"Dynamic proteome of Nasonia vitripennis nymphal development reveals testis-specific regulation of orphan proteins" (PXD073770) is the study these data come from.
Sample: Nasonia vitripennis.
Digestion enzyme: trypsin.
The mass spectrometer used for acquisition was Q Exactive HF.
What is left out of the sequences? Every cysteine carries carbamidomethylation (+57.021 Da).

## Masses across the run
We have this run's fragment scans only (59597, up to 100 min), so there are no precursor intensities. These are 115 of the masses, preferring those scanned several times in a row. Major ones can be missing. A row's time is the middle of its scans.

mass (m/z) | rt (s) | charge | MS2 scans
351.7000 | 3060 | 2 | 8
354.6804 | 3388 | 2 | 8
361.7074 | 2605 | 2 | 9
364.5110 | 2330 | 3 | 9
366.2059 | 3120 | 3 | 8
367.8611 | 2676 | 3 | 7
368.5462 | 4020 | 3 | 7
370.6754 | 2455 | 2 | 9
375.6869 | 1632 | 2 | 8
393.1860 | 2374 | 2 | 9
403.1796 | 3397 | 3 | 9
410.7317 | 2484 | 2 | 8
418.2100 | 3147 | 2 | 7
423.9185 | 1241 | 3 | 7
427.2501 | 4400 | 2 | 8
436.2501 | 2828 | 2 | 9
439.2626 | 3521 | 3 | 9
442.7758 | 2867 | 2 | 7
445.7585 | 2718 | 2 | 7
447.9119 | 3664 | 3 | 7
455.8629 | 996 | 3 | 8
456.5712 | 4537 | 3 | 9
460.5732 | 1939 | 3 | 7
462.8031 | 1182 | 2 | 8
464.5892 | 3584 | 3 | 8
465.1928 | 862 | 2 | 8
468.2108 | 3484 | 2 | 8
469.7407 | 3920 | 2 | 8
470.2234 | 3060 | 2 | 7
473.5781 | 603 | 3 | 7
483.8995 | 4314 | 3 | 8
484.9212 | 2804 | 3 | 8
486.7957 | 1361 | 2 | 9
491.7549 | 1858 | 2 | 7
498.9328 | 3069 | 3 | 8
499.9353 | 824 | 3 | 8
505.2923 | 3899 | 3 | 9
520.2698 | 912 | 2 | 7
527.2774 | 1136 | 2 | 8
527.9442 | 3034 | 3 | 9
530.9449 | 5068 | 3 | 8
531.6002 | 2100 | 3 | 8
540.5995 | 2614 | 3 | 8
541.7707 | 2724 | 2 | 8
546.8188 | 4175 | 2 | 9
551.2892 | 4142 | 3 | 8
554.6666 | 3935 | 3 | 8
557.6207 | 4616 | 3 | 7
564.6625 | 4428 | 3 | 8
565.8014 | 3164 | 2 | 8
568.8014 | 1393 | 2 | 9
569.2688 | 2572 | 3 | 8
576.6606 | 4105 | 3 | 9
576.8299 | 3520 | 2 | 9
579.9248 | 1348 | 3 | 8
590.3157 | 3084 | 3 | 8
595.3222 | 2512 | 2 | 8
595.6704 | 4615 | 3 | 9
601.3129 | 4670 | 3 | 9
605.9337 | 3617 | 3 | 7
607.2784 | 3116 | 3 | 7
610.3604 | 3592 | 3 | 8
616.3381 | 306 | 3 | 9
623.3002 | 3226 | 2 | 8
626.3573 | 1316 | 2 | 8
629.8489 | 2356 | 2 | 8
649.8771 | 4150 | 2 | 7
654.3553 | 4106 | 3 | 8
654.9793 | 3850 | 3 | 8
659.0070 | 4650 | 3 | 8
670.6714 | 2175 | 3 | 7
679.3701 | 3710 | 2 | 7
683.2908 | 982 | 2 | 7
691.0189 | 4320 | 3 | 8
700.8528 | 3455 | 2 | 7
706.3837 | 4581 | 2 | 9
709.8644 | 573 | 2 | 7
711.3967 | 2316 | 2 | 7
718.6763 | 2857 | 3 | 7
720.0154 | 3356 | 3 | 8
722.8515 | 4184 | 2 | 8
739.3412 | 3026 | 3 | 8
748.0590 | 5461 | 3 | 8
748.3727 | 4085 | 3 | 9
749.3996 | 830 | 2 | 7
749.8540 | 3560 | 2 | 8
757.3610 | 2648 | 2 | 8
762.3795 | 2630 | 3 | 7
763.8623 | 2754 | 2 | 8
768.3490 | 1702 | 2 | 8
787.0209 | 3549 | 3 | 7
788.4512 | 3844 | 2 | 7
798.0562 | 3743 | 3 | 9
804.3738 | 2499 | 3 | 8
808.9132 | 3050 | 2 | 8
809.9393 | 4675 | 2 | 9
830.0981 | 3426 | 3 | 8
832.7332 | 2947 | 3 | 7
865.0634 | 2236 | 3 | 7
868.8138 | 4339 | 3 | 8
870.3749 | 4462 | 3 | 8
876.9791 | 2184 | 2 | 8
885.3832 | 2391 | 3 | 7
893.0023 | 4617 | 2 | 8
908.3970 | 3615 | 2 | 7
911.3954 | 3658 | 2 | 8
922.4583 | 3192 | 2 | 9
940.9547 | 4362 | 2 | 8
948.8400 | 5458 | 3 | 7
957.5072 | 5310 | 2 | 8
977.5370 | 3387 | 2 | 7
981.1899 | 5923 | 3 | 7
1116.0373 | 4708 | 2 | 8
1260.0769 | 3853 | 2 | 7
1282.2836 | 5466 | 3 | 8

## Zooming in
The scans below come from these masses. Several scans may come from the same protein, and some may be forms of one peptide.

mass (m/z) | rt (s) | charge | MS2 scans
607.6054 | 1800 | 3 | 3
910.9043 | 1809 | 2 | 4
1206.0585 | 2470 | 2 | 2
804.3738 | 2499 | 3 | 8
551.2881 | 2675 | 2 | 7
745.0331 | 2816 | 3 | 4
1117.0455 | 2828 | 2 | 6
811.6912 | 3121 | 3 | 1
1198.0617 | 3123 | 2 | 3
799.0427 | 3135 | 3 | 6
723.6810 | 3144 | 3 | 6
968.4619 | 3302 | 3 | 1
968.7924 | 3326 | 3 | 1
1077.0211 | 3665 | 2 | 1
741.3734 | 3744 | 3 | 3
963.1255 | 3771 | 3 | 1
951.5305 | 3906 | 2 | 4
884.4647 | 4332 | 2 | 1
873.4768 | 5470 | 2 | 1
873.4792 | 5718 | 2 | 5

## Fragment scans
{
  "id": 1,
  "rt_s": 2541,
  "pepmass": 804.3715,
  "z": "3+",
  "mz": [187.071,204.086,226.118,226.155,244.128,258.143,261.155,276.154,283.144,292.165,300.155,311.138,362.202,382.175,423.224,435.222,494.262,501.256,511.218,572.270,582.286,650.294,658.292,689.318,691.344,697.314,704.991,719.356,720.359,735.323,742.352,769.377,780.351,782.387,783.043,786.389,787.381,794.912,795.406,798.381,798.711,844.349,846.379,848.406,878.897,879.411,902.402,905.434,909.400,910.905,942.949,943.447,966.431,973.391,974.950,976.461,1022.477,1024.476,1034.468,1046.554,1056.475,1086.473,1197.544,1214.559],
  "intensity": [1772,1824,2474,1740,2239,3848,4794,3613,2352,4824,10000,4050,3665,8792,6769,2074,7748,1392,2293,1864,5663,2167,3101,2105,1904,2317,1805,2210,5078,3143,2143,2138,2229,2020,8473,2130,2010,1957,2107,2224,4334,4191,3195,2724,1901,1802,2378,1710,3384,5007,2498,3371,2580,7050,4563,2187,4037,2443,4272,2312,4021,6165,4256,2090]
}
Candidates, best first:
- ADLYKEGQEYKIEM[+15.9949]DGYTNK: 99%
From: Uncharacterized protein (100118565, A0A7M6UW47)
Identified fragments: 300.155 is b(3); 783.043 is precursor-CH4SO+++; 973.391 is y(8); 1086.473 is y(9); 582.286 is y(5); 720.359 is b(6); 910.905 is y(15)++; 292.165 is int YK; 261.155 is y(2); 974.950 is y(16)++; 1034.468 is b(9); 1197.544 is b(10); 844.349 is y(7); 1022.477 is y(9)-CH4SO; 1056.475 is y(17)++; 258.143 is int KE; 362.202 is y(3); 943.447 is y(16)-CH4SO++ isotope; 846.379 is y(14)++; 966.431 is y(16)-NH3++; 942.949 is y(16)-CH4SO++; 1024.476 is y(17)-CH4SO++; 697.314 is y(6); 244.128 is y(2)-NH3; 780.351 is y(7)-CH4SO; 742.352 is y(18)+++; 689.318 is y(11)++; 1214.559 is y(10); 878.897 is y(15)-CH4SO++; 187.071 is b(2); 905.434 is b(8)

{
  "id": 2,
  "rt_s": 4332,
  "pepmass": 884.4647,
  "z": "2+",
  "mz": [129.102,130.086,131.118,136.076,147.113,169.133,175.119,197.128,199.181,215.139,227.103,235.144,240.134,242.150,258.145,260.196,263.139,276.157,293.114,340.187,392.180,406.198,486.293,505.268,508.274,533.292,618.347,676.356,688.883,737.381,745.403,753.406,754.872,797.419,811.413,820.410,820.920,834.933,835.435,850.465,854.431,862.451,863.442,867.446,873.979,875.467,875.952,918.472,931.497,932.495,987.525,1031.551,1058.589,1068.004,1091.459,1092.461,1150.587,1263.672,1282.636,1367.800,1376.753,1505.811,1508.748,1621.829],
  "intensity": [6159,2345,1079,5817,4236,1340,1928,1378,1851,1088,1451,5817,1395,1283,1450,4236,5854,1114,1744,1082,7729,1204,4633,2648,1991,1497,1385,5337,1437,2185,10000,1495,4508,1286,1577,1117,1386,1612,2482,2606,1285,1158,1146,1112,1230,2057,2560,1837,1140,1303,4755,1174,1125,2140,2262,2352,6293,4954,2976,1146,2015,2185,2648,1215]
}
Candidates, best first:
- VYEILYHLTQPEIK and a sodium ion in place of a proton (+21.982 Da), position not fixed by the fragments: 90%
From: Uncharacterized protein (100118565, A0A7M6UW47)
Identified fragments: 392.180 is b(3); 1150.587 is y(9); 129.102 is y(1)-H2O; 263.139 is b(2); 136.076 is imm Y; 235.144 is a(2); 1263.672 is y(10); 987.525 is y(8); 754.872 is b(12)++; 147.113 is y(1); 260.196 is y(2); 505.268 is b(4); 1508.748 is b(12); 850.465 is y(7); 875.952 is precursor-NH3++; 835.435 is y(13)++ isotope; 130.086 is y(1)-NH3; 737.381 is y(6); 1505.811 is y(12); 875.467 is precursor-H2O++; 1376.753 is y(11); 508.274 is y(4); 918.472 is b(7); 293.114 is int YE; 834.933 is y(13)++; 811.413 is b(13)++; 753.406 is y(12)++; 688.883 is y(11)++; 618.347 is b(5); 197.128 is int LT-H2O; 1621.829 is b(13); 406.198 is int YEI; 1031.551 is b(8); 215.139 is int LT

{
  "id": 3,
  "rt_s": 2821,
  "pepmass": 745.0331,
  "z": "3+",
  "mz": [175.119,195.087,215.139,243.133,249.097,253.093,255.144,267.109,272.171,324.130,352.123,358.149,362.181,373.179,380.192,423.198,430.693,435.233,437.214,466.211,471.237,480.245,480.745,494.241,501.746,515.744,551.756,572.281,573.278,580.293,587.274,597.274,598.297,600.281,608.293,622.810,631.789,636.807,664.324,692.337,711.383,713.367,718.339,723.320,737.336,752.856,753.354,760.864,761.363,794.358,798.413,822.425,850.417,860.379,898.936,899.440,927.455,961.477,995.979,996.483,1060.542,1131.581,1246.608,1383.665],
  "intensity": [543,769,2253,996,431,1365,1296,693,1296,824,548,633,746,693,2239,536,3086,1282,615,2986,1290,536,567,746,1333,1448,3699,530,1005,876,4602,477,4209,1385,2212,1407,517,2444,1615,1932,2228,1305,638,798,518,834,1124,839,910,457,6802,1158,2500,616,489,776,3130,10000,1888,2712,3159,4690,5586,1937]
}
Candidates, best first:
- LEHGYLHHDAVYSIYYPR: 99%
From: Uncharacterized protein (100118565, A0A7M6UW47)
Identified fragments: 961.477 is y(7); 798.413 is y(6); 1246.608 is y(10); 1131.581 is y(9); 587.274 is b(10)++; 598.297 is y(4); 551.756 is b(9)++; 1060.542 is y(8); 927.455 is y(15)++; 996.483 is y(16)++ isotope; 850.417 is b(7); 636.807 is b(11)++; 215.139 is a(2); 380.192 is b(3); 711.383 is y(5); 1383.665 is y(11); 692.337 is y(11)++; 995.979 is y(16)++; 664.324 is y(16)+++; 600.281 is b(5); 253.093 is int HD; 713.367 is b(6); 255.144 is y(2)-NH3; 272.171 is y(2); 471.237 is int HGYL; 435.233 is y(3); 822.425 is a(7); 753.354 is b(13)-H2O++ isotope; 243.133 is b(2); 761.363 is y(12)++ isotope; 760.864 is y(12)++; 752.856 is b(13)-H2O++; 324.130 is int EHG; 899.440 is y(14)++ isotope; 195.087 is int HG; 494.241 is b(8)++; 362.181 is b(3)-H2O; 267.109 is int EH; 718.339 is b(12)++; 358.149 is int HGY; 437.214 is b(4); 175.119 is y(1); 423.198 is int HDAV; 572.281 is a(5); 898.936 is y(14)++; 249.097 is int EH-H2O

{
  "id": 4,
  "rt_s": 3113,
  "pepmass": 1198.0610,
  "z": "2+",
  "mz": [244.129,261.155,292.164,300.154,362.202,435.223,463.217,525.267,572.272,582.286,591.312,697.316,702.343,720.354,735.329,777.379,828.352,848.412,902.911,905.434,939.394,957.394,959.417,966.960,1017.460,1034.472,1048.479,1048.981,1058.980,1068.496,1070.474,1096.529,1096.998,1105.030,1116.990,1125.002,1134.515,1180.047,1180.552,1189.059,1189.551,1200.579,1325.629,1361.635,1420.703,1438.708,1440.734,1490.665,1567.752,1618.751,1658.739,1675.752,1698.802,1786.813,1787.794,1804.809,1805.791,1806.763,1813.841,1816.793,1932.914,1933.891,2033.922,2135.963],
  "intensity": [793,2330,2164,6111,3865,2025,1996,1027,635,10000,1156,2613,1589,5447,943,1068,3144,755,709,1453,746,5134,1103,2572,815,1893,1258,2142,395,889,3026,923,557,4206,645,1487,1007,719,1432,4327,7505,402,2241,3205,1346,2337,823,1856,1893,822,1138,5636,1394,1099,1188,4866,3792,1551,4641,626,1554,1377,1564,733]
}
Compared with scan 1, the neutral mass is about 15.99 Da lighter. Recurring here: scan 1's b(3), b(6), b(8), b(9), y(2), y(3), y(5) and y(6). Shifted by that mass, divided by the ion's charge: scan 1's y(7) to 828.352, y(8) to 957.394, y(9) to 1070.474, y(15)++ to 902.911, y(16)++ to 966.960.
Candidates, best first:
- ADLYKEGQEYKIEMDGYTNK: 99%
From: Uncharacterized protein (100118565, A0A7M6UW47)
Identified fragments: 582.286 is y(5); 1189.551 is precursor-NH3++; 300.154 is b(3); 1675.752 is y(14); 720.354 is b(6); 957.394 is y(8); 1804.809 is y(15); 1813.841 is b(15); 1189.059 is precursor-H2O++; 1105.030 is y(18)++; 362.202 is y(3); 1361.635 is y(11); 828.352 is y(7); 1070.474 is y(9); 697.316 is y(6); 966.960 is y(16)++; 1438.708 is b(12); 261.155 is y(2); 1325.629 is b(11); 292.164 is int YK; 1048.981 is y(17)++ isotope; 435.223 is a(4); 463.217 is b(4); 1034.472 is b(9); 1567.752 is b(13); 1490.665 is y(12); 702.343 is b(6)-H2O; 2033.922 is b(17); 1932.914 is y(16); 1125.002 is b(19)++; 905.434 is b(8); 1180.552 is y(10)-H2O; 1698.802 is b(14); 1420.703 is b(12)-H2O; 1048.479 is y(17)++; 1787.794 is y(15)-NH3; 591.312 is b(5); 1658.739 is y(14)-NH3; 1786.813 is y(15)-H2O; 777.379 is b(7); 525.267 is y(4); 1096.529 is y(18)-NH3++; 1618.751 is y(13); 1017.460 is b(17)++; 244.129 is y(2)-NH3; 939.394 is y(8)-H2O; 902.911 is y(15)++; 1058.980 is b(18)-H2O++

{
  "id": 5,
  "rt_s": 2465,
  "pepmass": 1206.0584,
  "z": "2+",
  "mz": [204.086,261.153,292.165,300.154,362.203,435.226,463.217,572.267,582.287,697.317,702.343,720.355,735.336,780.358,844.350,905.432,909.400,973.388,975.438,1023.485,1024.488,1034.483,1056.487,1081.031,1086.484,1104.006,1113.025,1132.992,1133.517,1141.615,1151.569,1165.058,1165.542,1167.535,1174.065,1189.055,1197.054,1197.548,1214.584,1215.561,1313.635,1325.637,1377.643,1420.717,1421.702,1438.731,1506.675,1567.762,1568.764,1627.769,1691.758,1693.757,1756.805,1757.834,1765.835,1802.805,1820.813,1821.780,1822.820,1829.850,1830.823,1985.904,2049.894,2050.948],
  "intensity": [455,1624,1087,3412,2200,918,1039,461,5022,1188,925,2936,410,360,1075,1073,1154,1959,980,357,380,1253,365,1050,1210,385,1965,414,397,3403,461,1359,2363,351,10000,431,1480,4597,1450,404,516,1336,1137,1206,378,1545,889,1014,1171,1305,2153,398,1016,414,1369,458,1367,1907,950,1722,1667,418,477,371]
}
The same neutral mass as scan 1, in a different charge state. The peaks in common include that scan's y(3), y(5), y(6), y(7), y(8), y(9), y(10) and y(17)++.
Candidates, best first:
- ADLYKEGQEYKIEM[+15.9949]DGYTNK: 99%
From: Uncharacterized protein (100118565, A0A7M6UW47)
Identified fragments: 1174.065 is precursor-CH4SO++; 582.287 is y(5); 1197.548 is b(10); 300.154 is b(3); 720.355 is b(6); 362.203 is y(3); 1691.758 is y(14); 1113.025 is y(18)++; 973.388 is y(8); 1829.850 is b(15); 261.153 is y(2); 1438.731 is b(12); 1197.054 is precursor-H2O++; 1214.584 is y(10); 1765.835 is b(15)-CH4SO; 1820.813 is y(15); 1325.637 is b(11); 1627.769 is y(14)-CH4SO; 1034.483 is b(9); 1086.484 is y(9); 1420.717 is b(12)-H2O; 697.317 is y(6); 1568.764 is b(13) isotope; 909.400 is y(8)-CH4SO; 1377.643 is y(11); 292.165 is int YK; 844.350 is y(7); 905.432 is b(8); 1081.031 is y(18)-CH4SO++; 463.217 is b(4); 1756.805 is y(15)-CH4SO; 1567.762 is b(13); 702.343 is b(6)-H2O; 435.226 is a(4); 1506.675 is y(12); 1313.635 is y(11)-CH4SO; 2049.894 is b(17); 1802.805 is y(15)-H2O; 1985.904 is b(17)-CH4SO; 1132.992 is b(19)++; 1104.006 is y(18)-H2O++; 1024.488 is y(17)-CH4SO++; 1421.702 is b(12)-NH3; 1056.487 is y(17)++

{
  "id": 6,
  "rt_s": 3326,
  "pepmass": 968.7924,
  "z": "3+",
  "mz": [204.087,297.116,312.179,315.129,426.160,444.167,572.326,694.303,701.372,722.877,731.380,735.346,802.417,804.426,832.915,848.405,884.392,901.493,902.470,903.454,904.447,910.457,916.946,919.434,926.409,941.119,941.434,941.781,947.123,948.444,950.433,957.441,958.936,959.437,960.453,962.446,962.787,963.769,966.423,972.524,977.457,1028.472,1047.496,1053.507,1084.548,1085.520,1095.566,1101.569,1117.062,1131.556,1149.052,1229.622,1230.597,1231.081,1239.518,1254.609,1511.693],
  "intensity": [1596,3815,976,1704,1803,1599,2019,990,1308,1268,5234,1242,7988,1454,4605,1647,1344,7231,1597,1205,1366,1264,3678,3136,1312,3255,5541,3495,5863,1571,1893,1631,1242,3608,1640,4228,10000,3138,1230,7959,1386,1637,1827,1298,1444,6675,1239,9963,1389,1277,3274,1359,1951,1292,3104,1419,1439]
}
Candidates, best first:
- EGQEYKIEM[+15.9949]DGYTNKEAVTEFLHR as its M+1 isotope: 99%
From: Uncharacterized protein (100118565, A0A7M6UW47)
Identified fragments: 962.787 is precursor-NH3+++; 1101.569 is y(9); 802.417 is y(6); 972.524 is y(8); 901.493 is y(7); 947.123 is precursor-CH4SO+++; 832.915 is y(14)++; 962.446 is precursor-H2O+++; 297.116 is b(3)-H2O; 959.437 is b(8)-H2O; 1149.052 is y(19)++; 1239.518 is b(10); 572.326 is y(4); 1230.597 is y(20)++; 426.160 is b(4)-H2O; 315.129 is b(3); 848.405 is b(7); 1028.472 is y(17)++; 444.167 is b(4); 804.426 is y(13)++; 1084.548 is y(9)-NH3; 1117.062 is y(19)-CH4SO++; 977.457 is b(8); 701.372 is y(5); 722.877 is y(12)++; 966.423 is b(16)++; 312.179 is y(2)

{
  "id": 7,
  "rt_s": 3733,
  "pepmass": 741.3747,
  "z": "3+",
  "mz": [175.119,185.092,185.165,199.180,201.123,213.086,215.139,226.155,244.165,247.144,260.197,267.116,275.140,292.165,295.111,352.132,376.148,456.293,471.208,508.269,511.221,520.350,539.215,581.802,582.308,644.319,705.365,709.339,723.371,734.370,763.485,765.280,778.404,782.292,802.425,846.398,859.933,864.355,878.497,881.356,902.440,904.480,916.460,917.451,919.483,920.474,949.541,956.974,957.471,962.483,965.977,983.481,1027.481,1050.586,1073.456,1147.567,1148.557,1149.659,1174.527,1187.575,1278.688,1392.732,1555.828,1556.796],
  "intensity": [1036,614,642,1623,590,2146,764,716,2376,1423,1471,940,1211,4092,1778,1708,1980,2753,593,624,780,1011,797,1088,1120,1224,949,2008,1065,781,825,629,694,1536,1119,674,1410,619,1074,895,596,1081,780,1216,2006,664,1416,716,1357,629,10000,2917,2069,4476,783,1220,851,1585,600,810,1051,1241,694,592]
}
Candidates, best first:
- YKPDYYNEVTADKDFLLK: 99%
From: Uncharacterized protein (100118565, A0A7M6UW47)
Identified fragments: 965.977 is y(16)++; 1050.586 is y(9); 292.165 is b(2); 213.086 is int PD; 376.148 is int PDY; 1149.659 is y(10); 260.197 is y(2); 949.541 is y(8); 859.933 is y(14)++; 957.471 is y(16)-NH3++; 1392.732 is y(12); 644.319 is y(16)+++; 917.451 is y(15)++; 275.140 is b(2)-NH3; 878.497 is y(7); 1278.688 is y(11); 520.350 is y(4); 539.215 is int PDYY; 1073.456 is b(8); 226.155 is int KP; 956.974 is y(16)-H2O++; 778.404 is y(13)++; 185.092 is int PD-CO; 201.123 is int VT

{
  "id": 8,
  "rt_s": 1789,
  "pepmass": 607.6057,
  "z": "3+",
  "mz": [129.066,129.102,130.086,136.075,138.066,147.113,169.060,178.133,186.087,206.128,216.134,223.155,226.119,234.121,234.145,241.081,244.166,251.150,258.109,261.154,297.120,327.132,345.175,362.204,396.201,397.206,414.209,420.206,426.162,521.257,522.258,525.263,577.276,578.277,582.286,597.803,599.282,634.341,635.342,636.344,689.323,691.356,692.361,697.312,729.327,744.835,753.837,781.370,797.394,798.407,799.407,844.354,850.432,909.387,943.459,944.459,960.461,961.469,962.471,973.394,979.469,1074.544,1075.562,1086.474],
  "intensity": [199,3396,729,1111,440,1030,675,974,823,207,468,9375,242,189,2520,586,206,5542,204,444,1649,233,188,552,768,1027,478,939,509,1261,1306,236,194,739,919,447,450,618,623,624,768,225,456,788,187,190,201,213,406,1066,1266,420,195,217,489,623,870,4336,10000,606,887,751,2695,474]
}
Compared with scan 1, the neutral mass is about 590.30 Da lighter. Recurring here: scan 1's y(2), y(3), y(5), y(6), y(7), y(8), y(9) and y(11)++.
Candidates, best first:
- EGQEYKIEM[+15.9949]DGYTNK: 99%
From: Uncharacterized protein (100118565, A0A7M6UW47)
Identified fragments: 129.102 is y(1)-H2O; 297.120 is b(3)-H2O; 136.075 is imm Y; 147.113 is y(1); 582.286 is y(5); 697.312 is y(6); 689.323 is y(11)++; 130.086 is y(1)-NH3; 169.060 is b(2)-H2O; 973.394 is y(8); 362.204 is y(3); 426.162 is b(4)-H2O; 1086.474 is y(9); 599.282 is y(10)-NH3++; 261.154 is y(2); 844.354 is y(7); 525.263 is y(4); 909.387 is y(8)-CH4SO; 753.837 is y(12)++; 744.835 is y(12)-H2O++; 345.175 is y(3)-NH3

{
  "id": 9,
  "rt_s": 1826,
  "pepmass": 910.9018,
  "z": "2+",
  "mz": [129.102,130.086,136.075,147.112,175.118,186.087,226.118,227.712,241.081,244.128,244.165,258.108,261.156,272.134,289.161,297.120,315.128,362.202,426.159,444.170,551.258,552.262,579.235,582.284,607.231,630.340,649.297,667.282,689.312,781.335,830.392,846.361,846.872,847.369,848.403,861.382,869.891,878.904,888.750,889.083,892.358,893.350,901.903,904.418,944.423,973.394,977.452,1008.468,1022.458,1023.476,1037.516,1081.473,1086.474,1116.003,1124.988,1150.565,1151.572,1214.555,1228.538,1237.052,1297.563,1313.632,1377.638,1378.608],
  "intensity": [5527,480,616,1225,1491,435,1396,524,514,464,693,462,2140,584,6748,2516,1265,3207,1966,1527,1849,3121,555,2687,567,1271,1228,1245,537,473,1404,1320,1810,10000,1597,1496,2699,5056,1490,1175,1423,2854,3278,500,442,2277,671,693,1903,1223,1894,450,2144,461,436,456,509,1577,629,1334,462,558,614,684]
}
Same neutral mass as scan 8, at another charge. Recurring here: scan 8's y(1), y(2), y(3), y(5), y(8), y(9) and y(11)++.
Candidates, best first:
- EGQEYKIEM[+15.9949]DGYTNK: 99%
From: Uncharacterized protein (100118565, A0A7M6UW47)
Identified fragments: 129.102 is y(1)-H2O; 878.904 is precursor-CH4SO++; 901.903 is precursor-H2O++; 362.202 is y(3); 582.284 is y(5); 297.120 is b(3)-H2O; 973.394 is y(8); 1086.474 is y(9); 261.156 is y(2); 426.159 is b(4)-H2O; 848.403 is b(7); 1214.555 is y(10); 444.170 is b(4); 830.392 is b(7)-H2O; 315.128 is b(3); 147.112 is y(1); 977.452 is b(8); 136.075 is imm Y; 1377.638 is y(11); 607.231 is b(5); 1313.632 is y(11)-CH4SO; 579.235 is a(5); 689.312 is y(11)++; 1151.572 is y(10)-CH4SO isotope; 130.086 is y(1)-NH3; 244.128 is y(2)-NH3; 1150.565 is y(10)-CH4SO

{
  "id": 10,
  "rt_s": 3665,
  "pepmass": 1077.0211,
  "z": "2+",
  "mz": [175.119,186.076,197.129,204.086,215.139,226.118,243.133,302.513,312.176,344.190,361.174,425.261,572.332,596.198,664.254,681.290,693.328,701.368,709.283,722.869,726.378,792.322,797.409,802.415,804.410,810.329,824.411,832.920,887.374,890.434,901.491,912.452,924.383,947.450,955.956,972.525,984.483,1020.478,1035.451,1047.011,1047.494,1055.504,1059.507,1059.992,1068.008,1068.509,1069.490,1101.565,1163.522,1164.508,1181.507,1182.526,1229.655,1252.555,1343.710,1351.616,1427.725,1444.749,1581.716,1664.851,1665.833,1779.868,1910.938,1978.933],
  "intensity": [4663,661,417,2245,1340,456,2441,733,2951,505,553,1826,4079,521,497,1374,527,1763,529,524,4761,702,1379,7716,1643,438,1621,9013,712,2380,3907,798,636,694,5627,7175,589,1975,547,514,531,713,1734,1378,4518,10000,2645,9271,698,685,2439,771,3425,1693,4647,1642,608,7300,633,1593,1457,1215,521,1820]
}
Candidates, best first:
- IEMDGYTNKEAVTEFLHR: 99%
From: Uncharacterized protein (100118565, A0A7M6UW47)
Identified fragments: 1068.509 is precursor-NH3++; 1101.565 is y(9); 832.920 is y(14)++; 802.415 is y(6); 1444.749 is y(12); 972.525 is y(8); 955.956 is y(16)++; 175.119 is y(1); 1343.710 is y(11); 1068.008 is precursor-H2O++; 572.332 is y(4); 901.491 is y(7); 1229.655 is y(10); 312.176 is y(2); 243.133 is b(2); 1181.507 is b(10); 890.434 is y(15)++; 1020.478 is y(17)++; 425.261 is y(3); 1978.933 is b(17); 701.368 is y(5); 1252.555 is b(11); 804.410 is y(13)++; 1351.616 is b(12); 824.411 is y(14)-NH3++; 1664.851 is y(14); 681.290 is a(6); 215.139 is a(2); 1779.868 is y(15); 792.322 is b(7)-H2O; 1163.522 is b(10)-H2O; 947.450 is y(16)-NH3++; 1164.508 is b(10)-NH3; 924.383 is b(8); 1581.716 is b(14); 1427.725 is y(12)-NH3; 1035.451 is b(9)-NH3; 709.283 is b(6); 722.869 is y(12)++; 1910.938 is y(16); 344.190 is int TNK; 810.329 is b(7)

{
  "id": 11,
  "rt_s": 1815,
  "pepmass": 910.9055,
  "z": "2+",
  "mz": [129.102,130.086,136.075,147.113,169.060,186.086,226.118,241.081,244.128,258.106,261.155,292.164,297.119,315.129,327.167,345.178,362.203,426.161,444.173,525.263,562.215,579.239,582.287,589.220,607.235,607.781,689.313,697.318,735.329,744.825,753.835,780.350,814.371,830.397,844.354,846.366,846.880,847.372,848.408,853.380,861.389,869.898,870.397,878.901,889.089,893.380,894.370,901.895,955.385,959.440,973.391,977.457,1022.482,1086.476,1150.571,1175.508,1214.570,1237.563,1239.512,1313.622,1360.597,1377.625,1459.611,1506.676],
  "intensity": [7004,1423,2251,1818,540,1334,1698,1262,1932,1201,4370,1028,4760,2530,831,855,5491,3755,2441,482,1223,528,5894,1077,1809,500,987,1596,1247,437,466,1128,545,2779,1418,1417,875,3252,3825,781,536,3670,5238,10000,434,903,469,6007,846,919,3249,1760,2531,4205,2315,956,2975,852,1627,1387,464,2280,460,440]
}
Same neutral mass as scan 8, in a different charge state and at about the same time. Recurring here: that scan's y(4), y(5), y(6), y(7), y(8), y(9), y(11)++ and y(12)++.
Candidates, best first:
- EGQEYKIEM[+15.9949]DGYTNK: 99%
From: Uncharacterized protein (100118565, A0A7M6UW47)
Identified fragments: 878.901 is precursor-CH4SO++; 129.102 is y(1)-H2O; 901.895 is precursor-H2O++; 582.287 is y(5); 362.203 is y(3); 297.119 is b(3)-H2O; 261.155 is y(2); 1086.476 is y(9); 848.408 is b(7); 426.161 is b(4)-H2O; 973.391 is y(8); 1214.570 is y(10); 830.397 is b(7)-H2O; 1022.482 is y(9)-CH4SO; 315.129 is b(3); 444.173 is b(4); 1150.571 is y(10)-CH4SO; 1377.625 is y(11); 136.075 is imm Y; 244.128 is y(2)-NH3; 147.113 is y(1); 607.235 is b(5); 977.457 is b(8); 1239.512 is b(10); 697.318 is y(6); 130.086 is y(1)-NH3; 844.354 is y(7); 186.086 is int GQ; 735.329 is b(6); 258.106 is int QE; 780.350 is y(7)-CH4SO; 589.220 is b(5)-H2O; 292.164 is int YK; 689.313 is y(11)++; 959.440 is b(8)-H2O; 345.178 is y(3)-NH3; 955.385 is y(8)-H2O; 169.060 is b(2)-H2O; 579.239 is a(5); 607.781 is y(10)++; 525.263 is y(4); 753.835 is y(12)++; 1360.597 is y(11)-NH3; 1459.611 is b(12); 1506.676 is y(12); 744.825 is y(12)-H2O++

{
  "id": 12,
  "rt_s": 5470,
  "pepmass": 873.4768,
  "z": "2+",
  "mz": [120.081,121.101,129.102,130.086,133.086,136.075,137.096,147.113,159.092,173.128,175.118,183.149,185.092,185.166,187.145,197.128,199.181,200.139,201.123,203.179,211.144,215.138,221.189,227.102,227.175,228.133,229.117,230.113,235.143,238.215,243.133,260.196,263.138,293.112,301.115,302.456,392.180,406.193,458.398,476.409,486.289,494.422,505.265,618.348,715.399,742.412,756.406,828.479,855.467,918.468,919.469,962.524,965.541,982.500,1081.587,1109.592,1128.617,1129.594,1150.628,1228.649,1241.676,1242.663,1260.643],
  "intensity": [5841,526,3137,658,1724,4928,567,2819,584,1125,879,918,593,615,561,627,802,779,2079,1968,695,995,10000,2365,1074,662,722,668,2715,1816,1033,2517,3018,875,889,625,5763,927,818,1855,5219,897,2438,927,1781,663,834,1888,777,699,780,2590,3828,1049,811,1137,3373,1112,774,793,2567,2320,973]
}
Relative to scan 2, this peptide measures about 21.98 Da lighter. The peaks in common include scan 2's b(2), b(3), b(4), b(5), b(7), y(1) and y(2). Moved by the same mass: that scan's y(4) to 486.289, y(6) to 715.399, y(7) to 828.479, y(8) to 965.541, y(10) to 1241.676.
Candidates, best first:
- VYEILYHLTQPEIK: 99%
From: Uncharacterized protein (100118565, A0A7M6UW47)
Identified fragments: 392.180 is b(3); 486.289 is y(4); 136.075 is imm Y; 965.541 is y(8); 129.102 is y(1)-H2O; 263.138 is b(2); 147.113 is y(1); 235.143 is a(2); 1241.676 is y(10); 260.196 is y(2); 505.265 is b(4); 227.102 is int PE; 1242.663 is b(10)-H2O; 828.479 is y(7); 715.399 is y(6); 227.175 is int IL; 243.133 is int EI; 215.138 is int LT; 1260.643 is b(10); 406.193 is int YEI; 618.348 is b(5); 293.112 is int YE; 199.181 is int IL-CO; 919.469 is b(7) isotope; 918.468 is b(7); 230.113 is int TQ; 742.412 is y(12)++; 130.086 is y(1)-NH3; 197.128 is int LT-H2O; 187.145 is int LT-CO

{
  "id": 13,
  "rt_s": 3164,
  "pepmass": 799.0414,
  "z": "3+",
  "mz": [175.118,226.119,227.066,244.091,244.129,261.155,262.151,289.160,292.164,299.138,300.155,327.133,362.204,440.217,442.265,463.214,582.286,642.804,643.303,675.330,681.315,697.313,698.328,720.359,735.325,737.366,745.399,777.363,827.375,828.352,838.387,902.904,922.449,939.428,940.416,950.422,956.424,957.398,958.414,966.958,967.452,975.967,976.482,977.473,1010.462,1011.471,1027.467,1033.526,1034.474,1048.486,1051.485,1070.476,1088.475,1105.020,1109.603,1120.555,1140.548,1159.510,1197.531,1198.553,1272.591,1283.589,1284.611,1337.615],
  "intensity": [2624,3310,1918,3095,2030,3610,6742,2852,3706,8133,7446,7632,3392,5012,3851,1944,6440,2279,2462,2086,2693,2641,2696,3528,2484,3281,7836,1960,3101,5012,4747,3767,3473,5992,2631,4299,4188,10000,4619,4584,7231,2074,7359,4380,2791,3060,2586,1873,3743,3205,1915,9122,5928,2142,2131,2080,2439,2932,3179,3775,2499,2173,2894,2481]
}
Same neutral mass as scan 4, in a different charge state. Shared peaks include that scan's y(6), y(7), y(8), y(9), y(15)++, y(16)++, y(17)++ and y(18)++.
Candidates, best first:
- ADLYKEGQEYKIEMDGYTNK: 99%
From: Uncharacterized protein (100118565, A0A7M6UW47)
Identified fragments: 957.398 is y(8); 1070.476 is y(9); 300.155 is b(3); 967.452 is y(16)++ isotope; 582.286 is y(5); 828.352 is y(7); 838.387 is y(14)++; 966.958 is y(16)++; 902.904 is y(15)++; 1034.474 is b(9); 261.155 is y(2); 720.359 is b(6); 362.204 is y(3); 1048.486 is y(17)++; 1197.531 is b(10); 681.315 is y(11)++; 697.313 is y(6); 1105.020 is y(18)++; 244.129 is y(2)-NH3; 777.363 is b(7); 463.214 is b(4)

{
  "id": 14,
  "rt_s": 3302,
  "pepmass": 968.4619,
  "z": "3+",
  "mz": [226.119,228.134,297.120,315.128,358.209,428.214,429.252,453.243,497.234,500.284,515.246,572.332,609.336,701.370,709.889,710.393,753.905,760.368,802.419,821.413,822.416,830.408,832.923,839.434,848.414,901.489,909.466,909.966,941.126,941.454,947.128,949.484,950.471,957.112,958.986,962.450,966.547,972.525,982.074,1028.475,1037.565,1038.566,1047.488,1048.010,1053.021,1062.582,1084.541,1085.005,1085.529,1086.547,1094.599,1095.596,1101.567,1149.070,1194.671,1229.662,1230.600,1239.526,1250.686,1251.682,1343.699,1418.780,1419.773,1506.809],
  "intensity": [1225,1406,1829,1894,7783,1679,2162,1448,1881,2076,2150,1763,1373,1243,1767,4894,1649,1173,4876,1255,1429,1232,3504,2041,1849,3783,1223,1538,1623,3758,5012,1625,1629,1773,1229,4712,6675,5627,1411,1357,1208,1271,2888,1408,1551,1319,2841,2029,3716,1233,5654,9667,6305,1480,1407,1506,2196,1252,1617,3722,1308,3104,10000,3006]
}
Compared with scan 11, the neutral mass is about 1082.57 Da heavier. The peaks in common include that scan's b(3), b(7) and b(10). Moved by the same mass, divided by the ion's charge: that scan's y(1) to 1229.662 (y(10) here), y(2) to 1343.699 (y(11) here), y(10)++ to 1149.070 (y(19)++ here), y(11)++ to 1230.600 (y(20)++ here).
Candidates, best first:
- EGQEYKIEM[+15.9949]DGYTNKEAVTEFLHR: 90%
From: Uncharacterized protein (100118565, A0A7M6UW47)
Identified fragments: 1101.567 is y(9); 972.525 is y(8); 947.128 is precursor-CH4SO+++; 802.419 is y(6); 962.450 is precursor-H2O+++; 901.489 is y(7); 832.923 is y(14)++; 1084.541 is y(9)-NH3; 1230.600 is y(20)++; 1085.005 is y(18)++; 315.128 is b(3); 848.414 is b(7); 297.120 is b(3)-H2O; 572.332 is y(4); 1053.021 is y(18)-CH4SO++; 1229.662 is y(10); 1149.070 is y(19)++; 1028.475 is y(17)++; 1343.699 is y(11); 1239.526 is b(10); 701.370 is y(5); 830.408 is b(7)-H2O
Likely also present: DLAGASPAGVGAPAGAAVAAPGGK, charge 2, m/z 967.01; its peaks: 358.209 is y(4); 428.214 is b(5); 500.284 is y(6); 515.246 is b(6); 1094.599 is y(14); 1250.686 is y(16); 1418.780 is y(18)

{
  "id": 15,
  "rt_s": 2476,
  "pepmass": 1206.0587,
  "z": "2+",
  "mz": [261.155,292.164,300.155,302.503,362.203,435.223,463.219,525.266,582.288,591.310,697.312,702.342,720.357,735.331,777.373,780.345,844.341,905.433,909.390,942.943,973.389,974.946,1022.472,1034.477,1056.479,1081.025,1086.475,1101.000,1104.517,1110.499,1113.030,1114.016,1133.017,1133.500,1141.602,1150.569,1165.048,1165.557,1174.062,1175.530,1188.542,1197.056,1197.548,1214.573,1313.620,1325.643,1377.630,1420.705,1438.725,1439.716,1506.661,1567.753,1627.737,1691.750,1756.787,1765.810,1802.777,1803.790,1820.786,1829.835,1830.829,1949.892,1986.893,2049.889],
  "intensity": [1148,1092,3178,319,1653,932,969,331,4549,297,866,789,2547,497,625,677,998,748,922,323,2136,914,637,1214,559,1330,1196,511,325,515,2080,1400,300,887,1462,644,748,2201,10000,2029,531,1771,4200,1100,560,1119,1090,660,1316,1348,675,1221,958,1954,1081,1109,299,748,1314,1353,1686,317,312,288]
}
The same precursor as scan 5 and at about the same time. The peaks in common include scan 5's y(9), y(10), y(11), y(12), y(14), y(15), y(17)++ and y(18)++.
Candidates, best first:
- ADLYKEGQEYKIEM[+15.9949]DGYTNK: 99%
From: Uncharacterized protein (100118565, A0A7M6UW47)
Identified fragments: 1174.062 is precursor-CH4SO++; 582.288 is y(5); 1197.548 is b(10); 300.155 is b(3); 720.357 is b(6); 973.389 is y(8); 1113.030 is y(18)++; 1691.750 is y(14); 1197.056 is precursor-H2O++; 1830.829 is b(15) isotope; 362.203 is y(3); 1829.835 is b(15); 1081.025 is y(18)-CH4SO++; 1438.725 is b(12); 1820.786 is y(15); 1567.753 is b(13); 1034.477 is b(9); 1086.475 is y(9); 261.155 is y(2); 1325.643 is b(11); 1214.573 is y(10); 292.164 is int YK; 1377.630 is y(11); 1756.787 is y(15)-CH4SO; 844.341 is y(7); 463.219 is b(4); 435.223 is a(4); 909.390 is y(8)-CH4SO; 974.946 is y(16)++; 697.312 is y(6); 702.342 is b(6)-H2O; 905.433 is b(8); 1803.790 is y(15)-NH3; 780.345 is y(7)-CH4SO; 1506.661 is y(12); 1420.705 is b(12)-H2O; 1150.569 is y(10)-CH4SO; 1022.472 is y(9)-CH4SO; 777.373 is b(7); 1056.479 is y(17)++; 525.266 is y(4); 1104.517 is y(18)-NH3++; 942.943 is y(16)-CH4SO++; 1133.017 is b(19)++; 1802.777 is y(15)-H2O; 591.310 is b(5); 2049.889 is b(17)

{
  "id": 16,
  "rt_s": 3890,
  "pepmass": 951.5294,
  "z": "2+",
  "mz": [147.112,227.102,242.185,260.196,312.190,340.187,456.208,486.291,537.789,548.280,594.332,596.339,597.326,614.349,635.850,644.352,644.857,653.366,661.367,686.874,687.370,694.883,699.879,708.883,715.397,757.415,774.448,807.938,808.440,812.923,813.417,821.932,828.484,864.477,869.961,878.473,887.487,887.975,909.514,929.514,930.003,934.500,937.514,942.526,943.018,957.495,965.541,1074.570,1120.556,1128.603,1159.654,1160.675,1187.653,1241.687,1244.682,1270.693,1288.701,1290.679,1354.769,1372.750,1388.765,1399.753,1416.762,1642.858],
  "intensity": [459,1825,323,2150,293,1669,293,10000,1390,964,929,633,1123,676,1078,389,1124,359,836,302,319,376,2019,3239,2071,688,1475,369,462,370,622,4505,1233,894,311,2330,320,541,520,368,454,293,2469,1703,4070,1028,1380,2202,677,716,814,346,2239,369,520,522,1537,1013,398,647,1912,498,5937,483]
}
Relative to scan 12, the neutral mass is about 156.11 Da heavier. The peaks in common include scan 12's y(1), y(2), y(4), y(6), y(7), y(8) and y(10). Moved by the same mass: that scan's b(3) to 548.280 (b(4) here), b(4) to 661.367 (b(5) here), b(5) to 774.448 (b(6) here), b(7) to 1074.570 (b(8) here), b(10) to 1416.762 (b(11) here).
Candidates, best first:
- RVYEILYHLTQPEIK: 99%
From: Uncharacterized protein (100118565, A0A7M6UW47)
Identified fragments: 486.291 is y(4); 1416.762 is b(11); 821.932 is b(13)++; 943.018 is precursor-NH3++; 708.883 is b(11)++; 937.514 is b(7); 878.473 is b(14)++; 1187.653 is b(9); 1074.570 is b(8); 260.196 is y(2); 715.397 is y(6); 699.879 is b(11)-H2O++; 1388.765 is a(11); 227.102 is int PE; 942.526 is precursor-H2O++; 340.187 is int PEI; 1288.701 is b(10); 774.448 is b(6); 537.789 is b(8)++; 965.541 is y(8); 828.484 is y(7); 644.857 is b(10)++; 597.326 is y(5)-NH3; 635.850 is b(10)-H2O++; 548.280 is b(4); 594.332 is b(9)++; 864.477 is y(14)-H2O++; 661.367 is b(5); 1159.654 is a(9); 1128.603 is y(9); 757.415 is b(12)++; 614.349 is y(5); 596.339 is y(5)-H2O; 813.417 is b(13)-NH3++; 1270.693 is b(10)-H2O; 909.514 is a(7); 1642.858 is b(13); 147.112 is y(1); 1354.769 is y(11); 812.923 is b(13)-H2O++; 1241.687 is y(10); 242.185 is y(2)-H2O; 869.961 is b(14)-NH3++; 456.208 is int TQPE

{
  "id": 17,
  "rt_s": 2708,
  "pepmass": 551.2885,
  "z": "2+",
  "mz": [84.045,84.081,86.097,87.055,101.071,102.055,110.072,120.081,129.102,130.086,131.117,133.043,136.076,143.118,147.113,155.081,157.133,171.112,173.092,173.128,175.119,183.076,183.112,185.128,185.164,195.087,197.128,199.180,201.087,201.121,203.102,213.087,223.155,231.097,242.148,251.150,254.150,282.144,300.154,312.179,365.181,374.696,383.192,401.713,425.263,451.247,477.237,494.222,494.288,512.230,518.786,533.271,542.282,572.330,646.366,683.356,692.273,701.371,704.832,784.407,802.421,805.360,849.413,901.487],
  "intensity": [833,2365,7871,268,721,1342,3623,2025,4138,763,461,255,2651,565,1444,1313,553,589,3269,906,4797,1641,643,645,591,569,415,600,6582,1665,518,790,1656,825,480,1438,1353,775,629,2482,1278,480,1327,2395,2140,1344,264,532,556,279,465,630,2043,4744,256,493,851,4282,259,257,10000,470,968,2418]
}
Compared with scan 10, this peptide measures about 1051.47 Da lighter. The peaks in common include scan 10's y(1), y(2), y(3), y(4), y(5), y(6) and y(7). Moved by the same mass: scan 10's b(11) to 201.087 (b(2) here), b(12) to 300.154 (b(3) here).
Candidates, best first:
- EAVTEFLHR: 99%
From: Uncharacterized protein (100118565, A0A7M6UW47)
Identified fragments: 802.421 is y(6); 86.097 is imm L/I; 201.087 is b(2); 175.119 is y(1); 572.330 is y(4); 701.371 is y(5); 110.072 is imm H; 173.092 is a(2); 312.179 is y(2); 901.487 is y(7); 401.713 is y(6)++; 425.263 is y(3); 542.282 is precursor-H2O++; 120.081 is imm F; 223.155 is int LH-CO; 183.076 is b(2)-H2O; 251.150 is int LH; 451.247 is y(7)++; 102.055 is a(1); 383.192 is b(4)-H2O; 84.045 is imm E-H2O; 231.097 is int TE; 213.087 is int TE-H2O; 282.144 is b(3)-H2O; 300.154 is b(3); 171.112 is int AV; 143.118 is int AV-CO; 203.102 is int TE-CO; 683.356 is y(5)-H2O; 512.230 is b(5)-H2O; 477.237 is int VTEF; 784.407 is y(6)-H2O

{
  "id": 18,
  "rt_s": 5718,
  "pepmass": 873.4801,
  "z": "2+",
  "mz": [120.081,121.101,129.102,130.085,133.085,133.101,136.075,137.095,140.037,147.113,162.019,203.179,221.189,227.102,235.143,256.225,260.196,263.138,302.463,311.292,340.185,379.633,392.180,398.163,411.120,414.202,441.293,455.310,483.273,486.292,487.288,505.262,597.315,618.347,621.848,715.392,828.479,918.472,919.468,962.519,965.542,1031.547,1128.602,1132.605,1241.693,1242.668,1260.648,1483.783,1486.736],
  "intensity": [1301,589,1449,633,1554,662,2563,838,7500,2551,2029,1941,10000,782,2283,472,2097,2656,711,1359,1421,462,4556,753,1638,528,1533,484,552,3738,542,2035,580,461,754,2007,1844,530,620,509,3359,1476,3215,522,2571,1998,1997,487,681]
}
The same precursor as scan 12, but 4 min later. The peaks in common include that scan's b(10), y(1), y(2), y(4), y(6), y(7), y(8) and y(10).
Candidates, best first:
- VYEILYHLTQPEIK: 99%
From: Uncharacterized protein (100118565, A0A7M6UW47)
Identified fragments: 392.180 is b(3); 486.292 is y(4); 965.542 is y(8); 1128.602 is y(9); 263.138 is b(2); 1241.693 is y(10); 136.075 is imm Y; 147.113 is y(1); 235.143 is a(2); 260.196 is y(2); 505.262 is b(4); 715.392 is y(6); 1242.668 is b(10)-H2O; 1260.648 is b(10); 828.479 is y(7); 1031.547 is b(8); 129.102 is y(1)-H2O; 340.185 is int PEI; 227.102 is int PE; 1486.736 is b(12); 130.085 is y(1)-NH3; 919.468 is b(7) isotope; 597.315 is y(5)-NH3; 483.273 is y(8)++; 918.472 is b(7); 1132.605 is b(9); 618.347 is b(5)

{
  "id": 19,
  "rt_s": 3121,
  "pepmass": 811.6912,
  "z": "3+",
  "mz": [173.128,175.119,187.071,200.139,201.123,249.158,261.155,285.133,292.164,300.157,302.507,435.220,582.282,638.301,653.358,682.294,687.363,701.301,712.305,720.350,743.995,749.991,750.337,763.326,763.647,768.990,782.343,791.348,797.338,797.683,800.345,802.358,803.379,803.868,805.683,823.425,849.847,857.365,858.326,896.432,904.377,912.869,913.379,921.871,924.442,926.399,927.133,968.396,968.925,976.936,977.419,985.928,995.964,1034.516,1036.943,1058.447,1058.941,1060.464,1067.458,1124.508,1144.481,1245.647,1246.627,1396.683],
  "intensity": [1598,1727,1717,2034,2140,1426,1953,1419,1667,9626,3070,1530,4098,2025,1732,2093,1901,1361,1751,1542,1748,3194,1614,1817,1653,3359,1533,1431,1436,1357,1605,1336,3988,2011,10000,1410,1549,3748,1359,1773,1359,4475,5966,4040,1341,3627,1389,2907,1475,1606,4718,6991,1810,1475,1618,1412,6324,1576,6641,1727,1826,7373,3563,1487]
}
Candidates, best first:
- ADLYKEGQEYKIEMDGYTNK plus a calcium ion in place of two protons (+37.947 Da), site not determined: 40%
From: Uncharacterized protein (100118565, A0A7M6UW47), if the peptide is right
Identified fragments: 805.683 is precursor-H2O+++; 300.157 is b(3); 985.928 is y(16)++; 1067.458 is y(17)++; 1058.941 is y(17)-NH3++; 913.379 is y(15)-NH3++; 977.419 is y(16)-NH3++; 912.869 is y(15)-H2O++; 582.282 is y(5); 921.871 is y(15)++; 857.365 is y(14)++; 926.399 is b(15)++; 682.294 is b(11)++; 261.155 is y(2); 187.071 is b(2); 292.164 is int YK; 976.936 is y(16)-H2O++; 720.350 is b(6); 1058.447 is y(17)-H2O++

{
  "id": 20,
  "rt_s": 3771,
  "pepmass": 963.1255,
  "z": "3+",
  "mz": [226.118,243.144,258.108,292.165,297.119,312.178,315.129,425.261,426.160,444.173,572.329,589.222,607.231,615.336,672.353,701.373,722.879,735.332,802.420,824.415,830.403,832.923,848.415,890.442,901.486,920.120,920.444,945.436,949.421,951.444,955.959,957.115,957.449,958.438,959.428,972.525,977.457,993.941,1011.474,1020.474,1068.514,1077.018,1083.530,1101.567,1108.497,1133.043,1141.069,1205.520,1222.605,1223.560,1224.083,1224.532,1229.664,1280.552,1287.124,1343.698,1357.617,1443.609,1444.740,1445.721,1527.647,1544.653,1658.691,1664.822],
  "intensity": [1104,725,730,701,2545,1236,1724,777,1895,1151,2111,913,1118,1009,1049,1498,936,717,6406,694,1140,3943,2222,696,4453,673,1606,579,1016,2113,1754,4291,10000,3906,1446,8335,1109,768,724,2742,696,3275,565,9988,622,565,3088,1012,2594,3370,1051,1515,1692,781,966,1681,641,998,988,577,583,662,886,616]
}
Against scan 14, this peptide measures about 16.01 Da lighter. Recurring here: scan 14's y(5), y(6), y(7), y(8), y(9), y(10), y(11) and y(14)++. Shifted by that mass, divided by the ion's charge: scan 14's y(17)++ to 1020.474, y(18)++ to 1077.018, y(19)++ to 1141.069, y(20)++ to 1222.605.
Candidates, best first:
- EGQEYKIEMDGYTNKEAVTEFLHR: 99%
From: Uncharacterized protein (100118565, A0A7M6UW47)
Identified fragments: 957.449 is precursor-NH3+++; 1101.567 is y(9); 972.525 is y(8); 802.420 is y(6); 901.486 is y(7); 957.115 is precursor-H2O+++; 832.923 is y(14)++; 1077.018 is y(18)++; 1141.069 is y(19)++; 1020.474 is y(17)++; 1222.605 is y(20)++; 297.119 is b(3)-H2O; 848.415 is b(7); 572.329 is y(4); 426.160 is b(4)-H2O; 955.959 is y(16)++; 315.129 is b(3); 1229.664 is y(10); 1343.698 is y(11); 701.373 is y(5); 312.178 is y(2); 444.173 is b(4); 830.403 is b(7)-H2O; 607.231 is b(5); 977.457 is b(8); 672.353 is y(11)++; 949.421 is b(16)-H2O++; 1205.520 is b(10)-H2O; 615.336 is y(10)++; 1443.609 is b(12); 1444.740 is y(12); 1287.124 is y(21)++; 722.879 is y(12)++; 589.222 is b(5)-H2O; 1658.691 is b(14); 1280.552 is b(11); 425.261 is y(3); 993.941 is b(17)++; 258.108 is int QE; 243.144 is int NK; 1011.474 is y(17)-H2O++; 735.332 is b(6); 292.165 is int YK; 1068.514 is y(18)-NH3++; 890.442 is y(15)++; 824.415 is y(14)-NH3++; 1544.653 is b(13); 1108.497 is b(9); 1664.822 is y(14); 1527.647 is b(13)-NH3

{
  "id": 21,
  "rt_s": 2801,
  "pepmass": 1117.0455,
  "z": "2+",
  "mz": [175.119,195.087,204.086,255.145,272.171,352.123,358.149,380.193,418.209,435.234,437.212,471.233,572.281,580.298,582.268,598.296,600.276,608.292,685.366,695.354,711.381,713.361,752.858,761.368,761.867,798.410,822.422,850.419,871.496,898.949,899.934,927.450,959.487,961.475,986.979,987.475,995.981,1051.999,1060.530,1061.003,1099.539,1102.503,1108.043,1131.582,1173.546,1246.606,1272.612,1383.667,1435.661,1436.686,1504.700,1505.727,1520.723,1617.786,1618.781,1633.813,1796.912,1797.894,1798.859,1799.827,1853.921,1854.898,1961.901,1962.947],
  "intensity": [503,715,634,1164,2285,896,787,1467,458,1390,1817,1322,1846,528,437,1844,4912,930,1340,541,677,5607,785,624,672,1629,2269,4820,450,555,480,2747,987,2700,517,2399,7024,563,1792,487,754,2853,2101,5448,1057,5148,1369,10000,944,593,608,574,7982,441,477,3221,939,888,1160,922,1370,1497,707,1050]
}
Same neutral mass as scan 3, in a different charge state and at about the same time. Shared peaks include that scan's y(6), y(7), y(9), y(10), y(11), y(14)++, y(15)++ and y(16)++.
Candidates, best first:
- LEHGYLHHDAVYSIYYPR: 99%
From: Uncharacterized protein (100118565, A0A7M6UW47)
Identified fragments: 1383.667 is y(11); 1520.723 is y(12); 995.981 is y(16)++; 713.361 is b(6); 1131.582 is y(9); 1246.606 is y(10); 600.276 is b(5); 850.419 is b(7); 1633.813 is y(13); 1102.503 is b(9); 927.450 is y(15)++; 961.475 is y(7); 987.475 is b(8); 272.171 is y(2); 822.422 is a(7); 1108.043 is precursor-H2O++; 572.281 is a(5); 598.296 is y(4); 437.212 is b(4); 798.410 is y(6); 380.193 is b(3); 435.234 is y(3); 1272.612 is b(11); 685.366 is a(6); 471.233 is int HGYL; 255.145 is y(2)-NH3; 1798.859 is b(15); 1173.546 is b(10); 959.487 is a(8); 1435.661 is b(12); 358.149 is int HGY; 752.858 is b(13)-H2O++; 195.087 is int HG; 1961.901 is b(16); 711.381 is y(5); 1504.700 is b(13)-H2O; 1051.999 is y(17)-NH3++; 898.949 is y(14)++; 695.354 is b(6)-H2O; 986.979 is y(16)-H2O++; 175.119 is y(1); 899.934 is b(15)++; 1618.781 is b(14)-H2O isotope; 418.209 is y(3)-NH3; 1617.786 is b(14)-H2O; 582.268 is b(5)-H2O

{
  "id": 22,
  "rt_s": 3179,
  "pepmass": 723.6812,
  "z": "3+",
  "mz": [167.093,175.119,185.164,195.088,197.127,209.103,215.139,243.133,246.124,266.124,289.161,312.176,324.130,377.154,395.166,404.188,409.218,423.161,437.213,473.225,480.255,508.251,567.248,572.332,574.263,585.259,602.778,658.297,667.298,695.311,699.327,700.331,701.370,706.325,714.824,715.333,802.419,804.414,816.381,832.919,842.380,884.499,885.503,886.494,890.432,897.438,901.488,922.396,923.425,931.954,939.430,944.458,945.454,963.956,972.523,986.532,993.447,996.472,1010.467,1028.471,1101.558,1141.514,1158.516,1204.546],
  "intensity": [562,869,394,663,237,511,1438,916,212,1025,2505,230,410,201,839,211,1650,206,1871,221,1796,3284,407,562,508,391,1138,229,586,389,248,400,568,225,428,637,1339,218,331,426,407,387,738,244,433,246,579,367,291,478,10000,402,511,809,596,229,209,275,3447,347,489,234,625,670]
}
Against scan 10, this peptide measures about 15.99 Da heavier. Shared peaks include that scan's y(5), y(6), y(7), y(8), y(9), y(13)++, y(14)++ and y(15)++. Shifted by that mass, divided by the ion's charge: scan 10's y(16)++ to 963.956, y(17)++ to 1028.471.
Candidates, best first:
- IEM[+15.9949]DGYTNKEAVTEFLHR: 99%
From: Uncharacterized protein (100118565, A0A7M6UW47)
Identified fragments: 215.139 is a(2); 802.419 is y(6); 243.133 is b(2); 175.119 is y(1); 963.956 is y(16)++; 1204.546 is b(11)-CH4SO; 972.523 is y(8); 901.488 is y(7); 701.370 is y(5); 572.332 is y(4); 1101.558 is y(9); 931.954 is y(16)-CH4SO++; 890.432 is y(15)++; 832.919 is y(14)++; 1028.471 is y(17)++; 996.472 is y(17)-CH4SO++; 312.176 is y(2); 804.414 is y(13)++

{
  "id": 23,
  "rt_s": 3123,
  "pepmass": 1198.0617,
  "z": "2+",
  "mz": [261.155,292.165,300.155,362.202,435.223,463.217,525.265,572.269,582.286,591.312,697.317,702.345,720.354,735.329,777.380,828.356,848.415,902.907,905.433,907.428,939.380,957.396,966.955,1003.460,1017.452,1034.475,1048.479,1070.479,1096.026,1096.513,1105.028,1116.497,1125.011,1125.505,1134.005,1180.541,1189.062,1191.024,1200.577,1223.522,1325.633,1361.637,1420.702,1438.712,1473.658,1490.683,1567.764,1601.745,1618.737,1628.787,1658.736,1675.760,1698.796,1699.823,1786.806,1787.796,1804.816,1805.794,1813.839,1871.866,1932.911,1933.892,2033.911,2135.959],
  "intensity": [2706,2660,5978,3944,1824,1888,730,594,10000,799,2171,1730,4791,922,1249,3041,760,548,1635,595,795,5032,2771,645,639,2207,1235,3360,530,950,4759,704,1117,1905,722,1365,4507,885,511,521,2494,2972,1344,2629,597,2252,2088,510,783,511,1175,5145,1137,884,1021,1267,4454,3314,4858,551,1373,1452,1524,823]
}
Same precursor as scan 4 and at about the same time. The peaks in common include that scan's y(13), y(14), y(15), y(15)++, y(16), y(16)++, y(17)++ and y(18)++.
Candidates, best first:
- ADLYKEGQEYKIEMDGYTNK: 99%
From: Uncharacterized protein (100118565, A0A7M6UW47)
Identified fragments: 582.286 is y(5); 300.155 is b(3); 1675.760 is y(14); 957.396 is y(8); 1813.839 is b(15); 720.354 is b(6); 1105.028 is y(18)++; 1189.062 is precursor-H2O++; 1804.816 is y(15); 362.202 is y(3); 1070.479 is y(9); 828.356 is y(7); 1361.637 is y(11); 966.955 is y(16)++; 261.155 is y(2); 292.165 is int YK; 1438.712 is b(12); 1325.633 is b(11); 1490.683 is y(12); 1034.475 is b(9); 697.317 is y(6); 1567.764 is b(13); 1125.505 is b(19)++ isotope; 463.217 is b(4); 435.223 is a(4); 702.345 is b(6)-H2O; 905.433 is b(8); 2033.911 is b(17); 1932.911 is y(16); 1420.702 is b(12)-H2O; 1787.796 is y(15)-NH3; 777.380 is b(7); 1048.479 is y(17)++; 1658.736 is y(14)-NH3; 1698.796 is b(14); 1125.011 is b(19)++; 1786.806 is y(15)-H2O; 1096.513 is y(18)-NH3++; 591.312 is b(5); 939.380 is y(8)-H2O; 1618.737 is y(13); 525.265 is y(4); 1116.497 is b(19)-NH3++; 1017.452 is b(17)++; 1473.658 is y(12)-NH3; 907.428 is b(15)++; 902.907 is y(15)++; 1096.026 is y(18)-H2O++

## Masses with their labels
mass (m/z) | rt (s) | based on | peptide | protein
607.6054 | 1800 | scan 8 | EGQEYKIEM[+15.9949]DGYTNK | Uncharacterized protein (A0A7M6UW47)
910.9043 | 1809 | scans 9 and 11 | EGQEYKIEM[+15.9949]DGYTNK | Uncharacterized protein (A0A7M6UW47)
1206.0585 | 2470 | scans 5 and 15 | ADLYKEGQEYKIEM[+15.9949]DGYTNK | Uncharacterized protein (A0A7M6UW47)
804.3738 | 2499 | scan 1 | ADLYKEGQEYKIEM[+15.9949]DGYTNK | Uncharacterized protein (A0A7M6UW47)
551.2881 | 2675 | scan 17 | EAVTEFLHR | Uncharacterized protein (A0A7M6UW47)
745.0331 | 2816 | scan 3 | LEHGYLHHDAVYSIYYPR | Uncharacterized protein (A0A7M6UW47)
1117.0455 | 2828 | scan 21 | LEHGYLHHDAVYSIYYPR | Uncharacterized protein (A0A7M6UW47)
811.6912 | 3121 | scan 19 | ADLYKEGQEYKIEMDGYTNK with a calcium ion in place of two protons (+37.947 Da); the site is not settled (only a guess) | Uncharacterized protein (A0A7M6UW47), if the peptide is right
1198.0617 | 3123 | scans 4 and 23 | ADLYKEGQEYKIEMDGYTNK | Uncharacterized protein (A0A7M6UW47)
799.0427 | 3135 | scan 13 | ADLYKEGQEYKIEMDGYTNK | Uncharacterized protein (A0A7M6UW47)
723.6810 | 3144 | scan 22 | IEM[+15.9949]DGYTNKEAVTEFLHR | Uncharacterized protein (A0A7M6UW47)
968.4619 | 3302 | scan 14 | EGQEYKIEM[+15.9949]DGYTNKEAVTEFLHR | Uncharacterized protein (A0A7M6UW47)
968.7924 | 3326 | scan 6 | EGQEYKIEM[+15.9949]DGYTNKEAVTEFLHR as its M+1 isotope | Uncharacterized protein (A0A7M6UW47)
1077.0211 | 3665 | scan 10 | IEMDGYTNKEAVTEFLHR | Uncharacterized protein (A0A7M6UW47)
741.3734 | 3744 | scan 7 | YKPDYYNEVTADKDFLLK | Uncharacterized protein (A0A7M6UW47)
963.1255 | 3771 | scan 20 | EGQEYKIEMDGYTNKEAVTEFLHR | Uncharacterized protein (A0A7M6UW47)
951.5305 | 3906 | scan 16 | RVYEILYHLTQPEIK | Uncharacterized protein (A0A7M6UW47)
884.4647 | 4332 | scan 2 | VYEILYHLTQPEIK plus a sodium ion in place of a proton (+21.982 Da), site not determined | Uncharacterized protein (A0A7M6UW47)
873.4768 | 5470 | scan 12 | VYEILYHLTQPEIK | Uncharacterized protein (A0A7M6UW47)
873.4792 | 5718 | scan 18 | VYEILYHLTQPEIK | Uncharacterized protein (A0A7M6UW47)

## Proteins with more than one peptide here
- Scans 1, 2, 3, 4, 5, 6, 7, 8, 9, 10, 11, 12, 13, 14, 15, 16, 17, 18, 20, 21, 22 and 23: 9 peptides of Uncharacterized protein (100118565, A0A7M6UW47). These scans cover residues 21-38 and 41-102 of its 683 residues. Scan 19 may belong here too.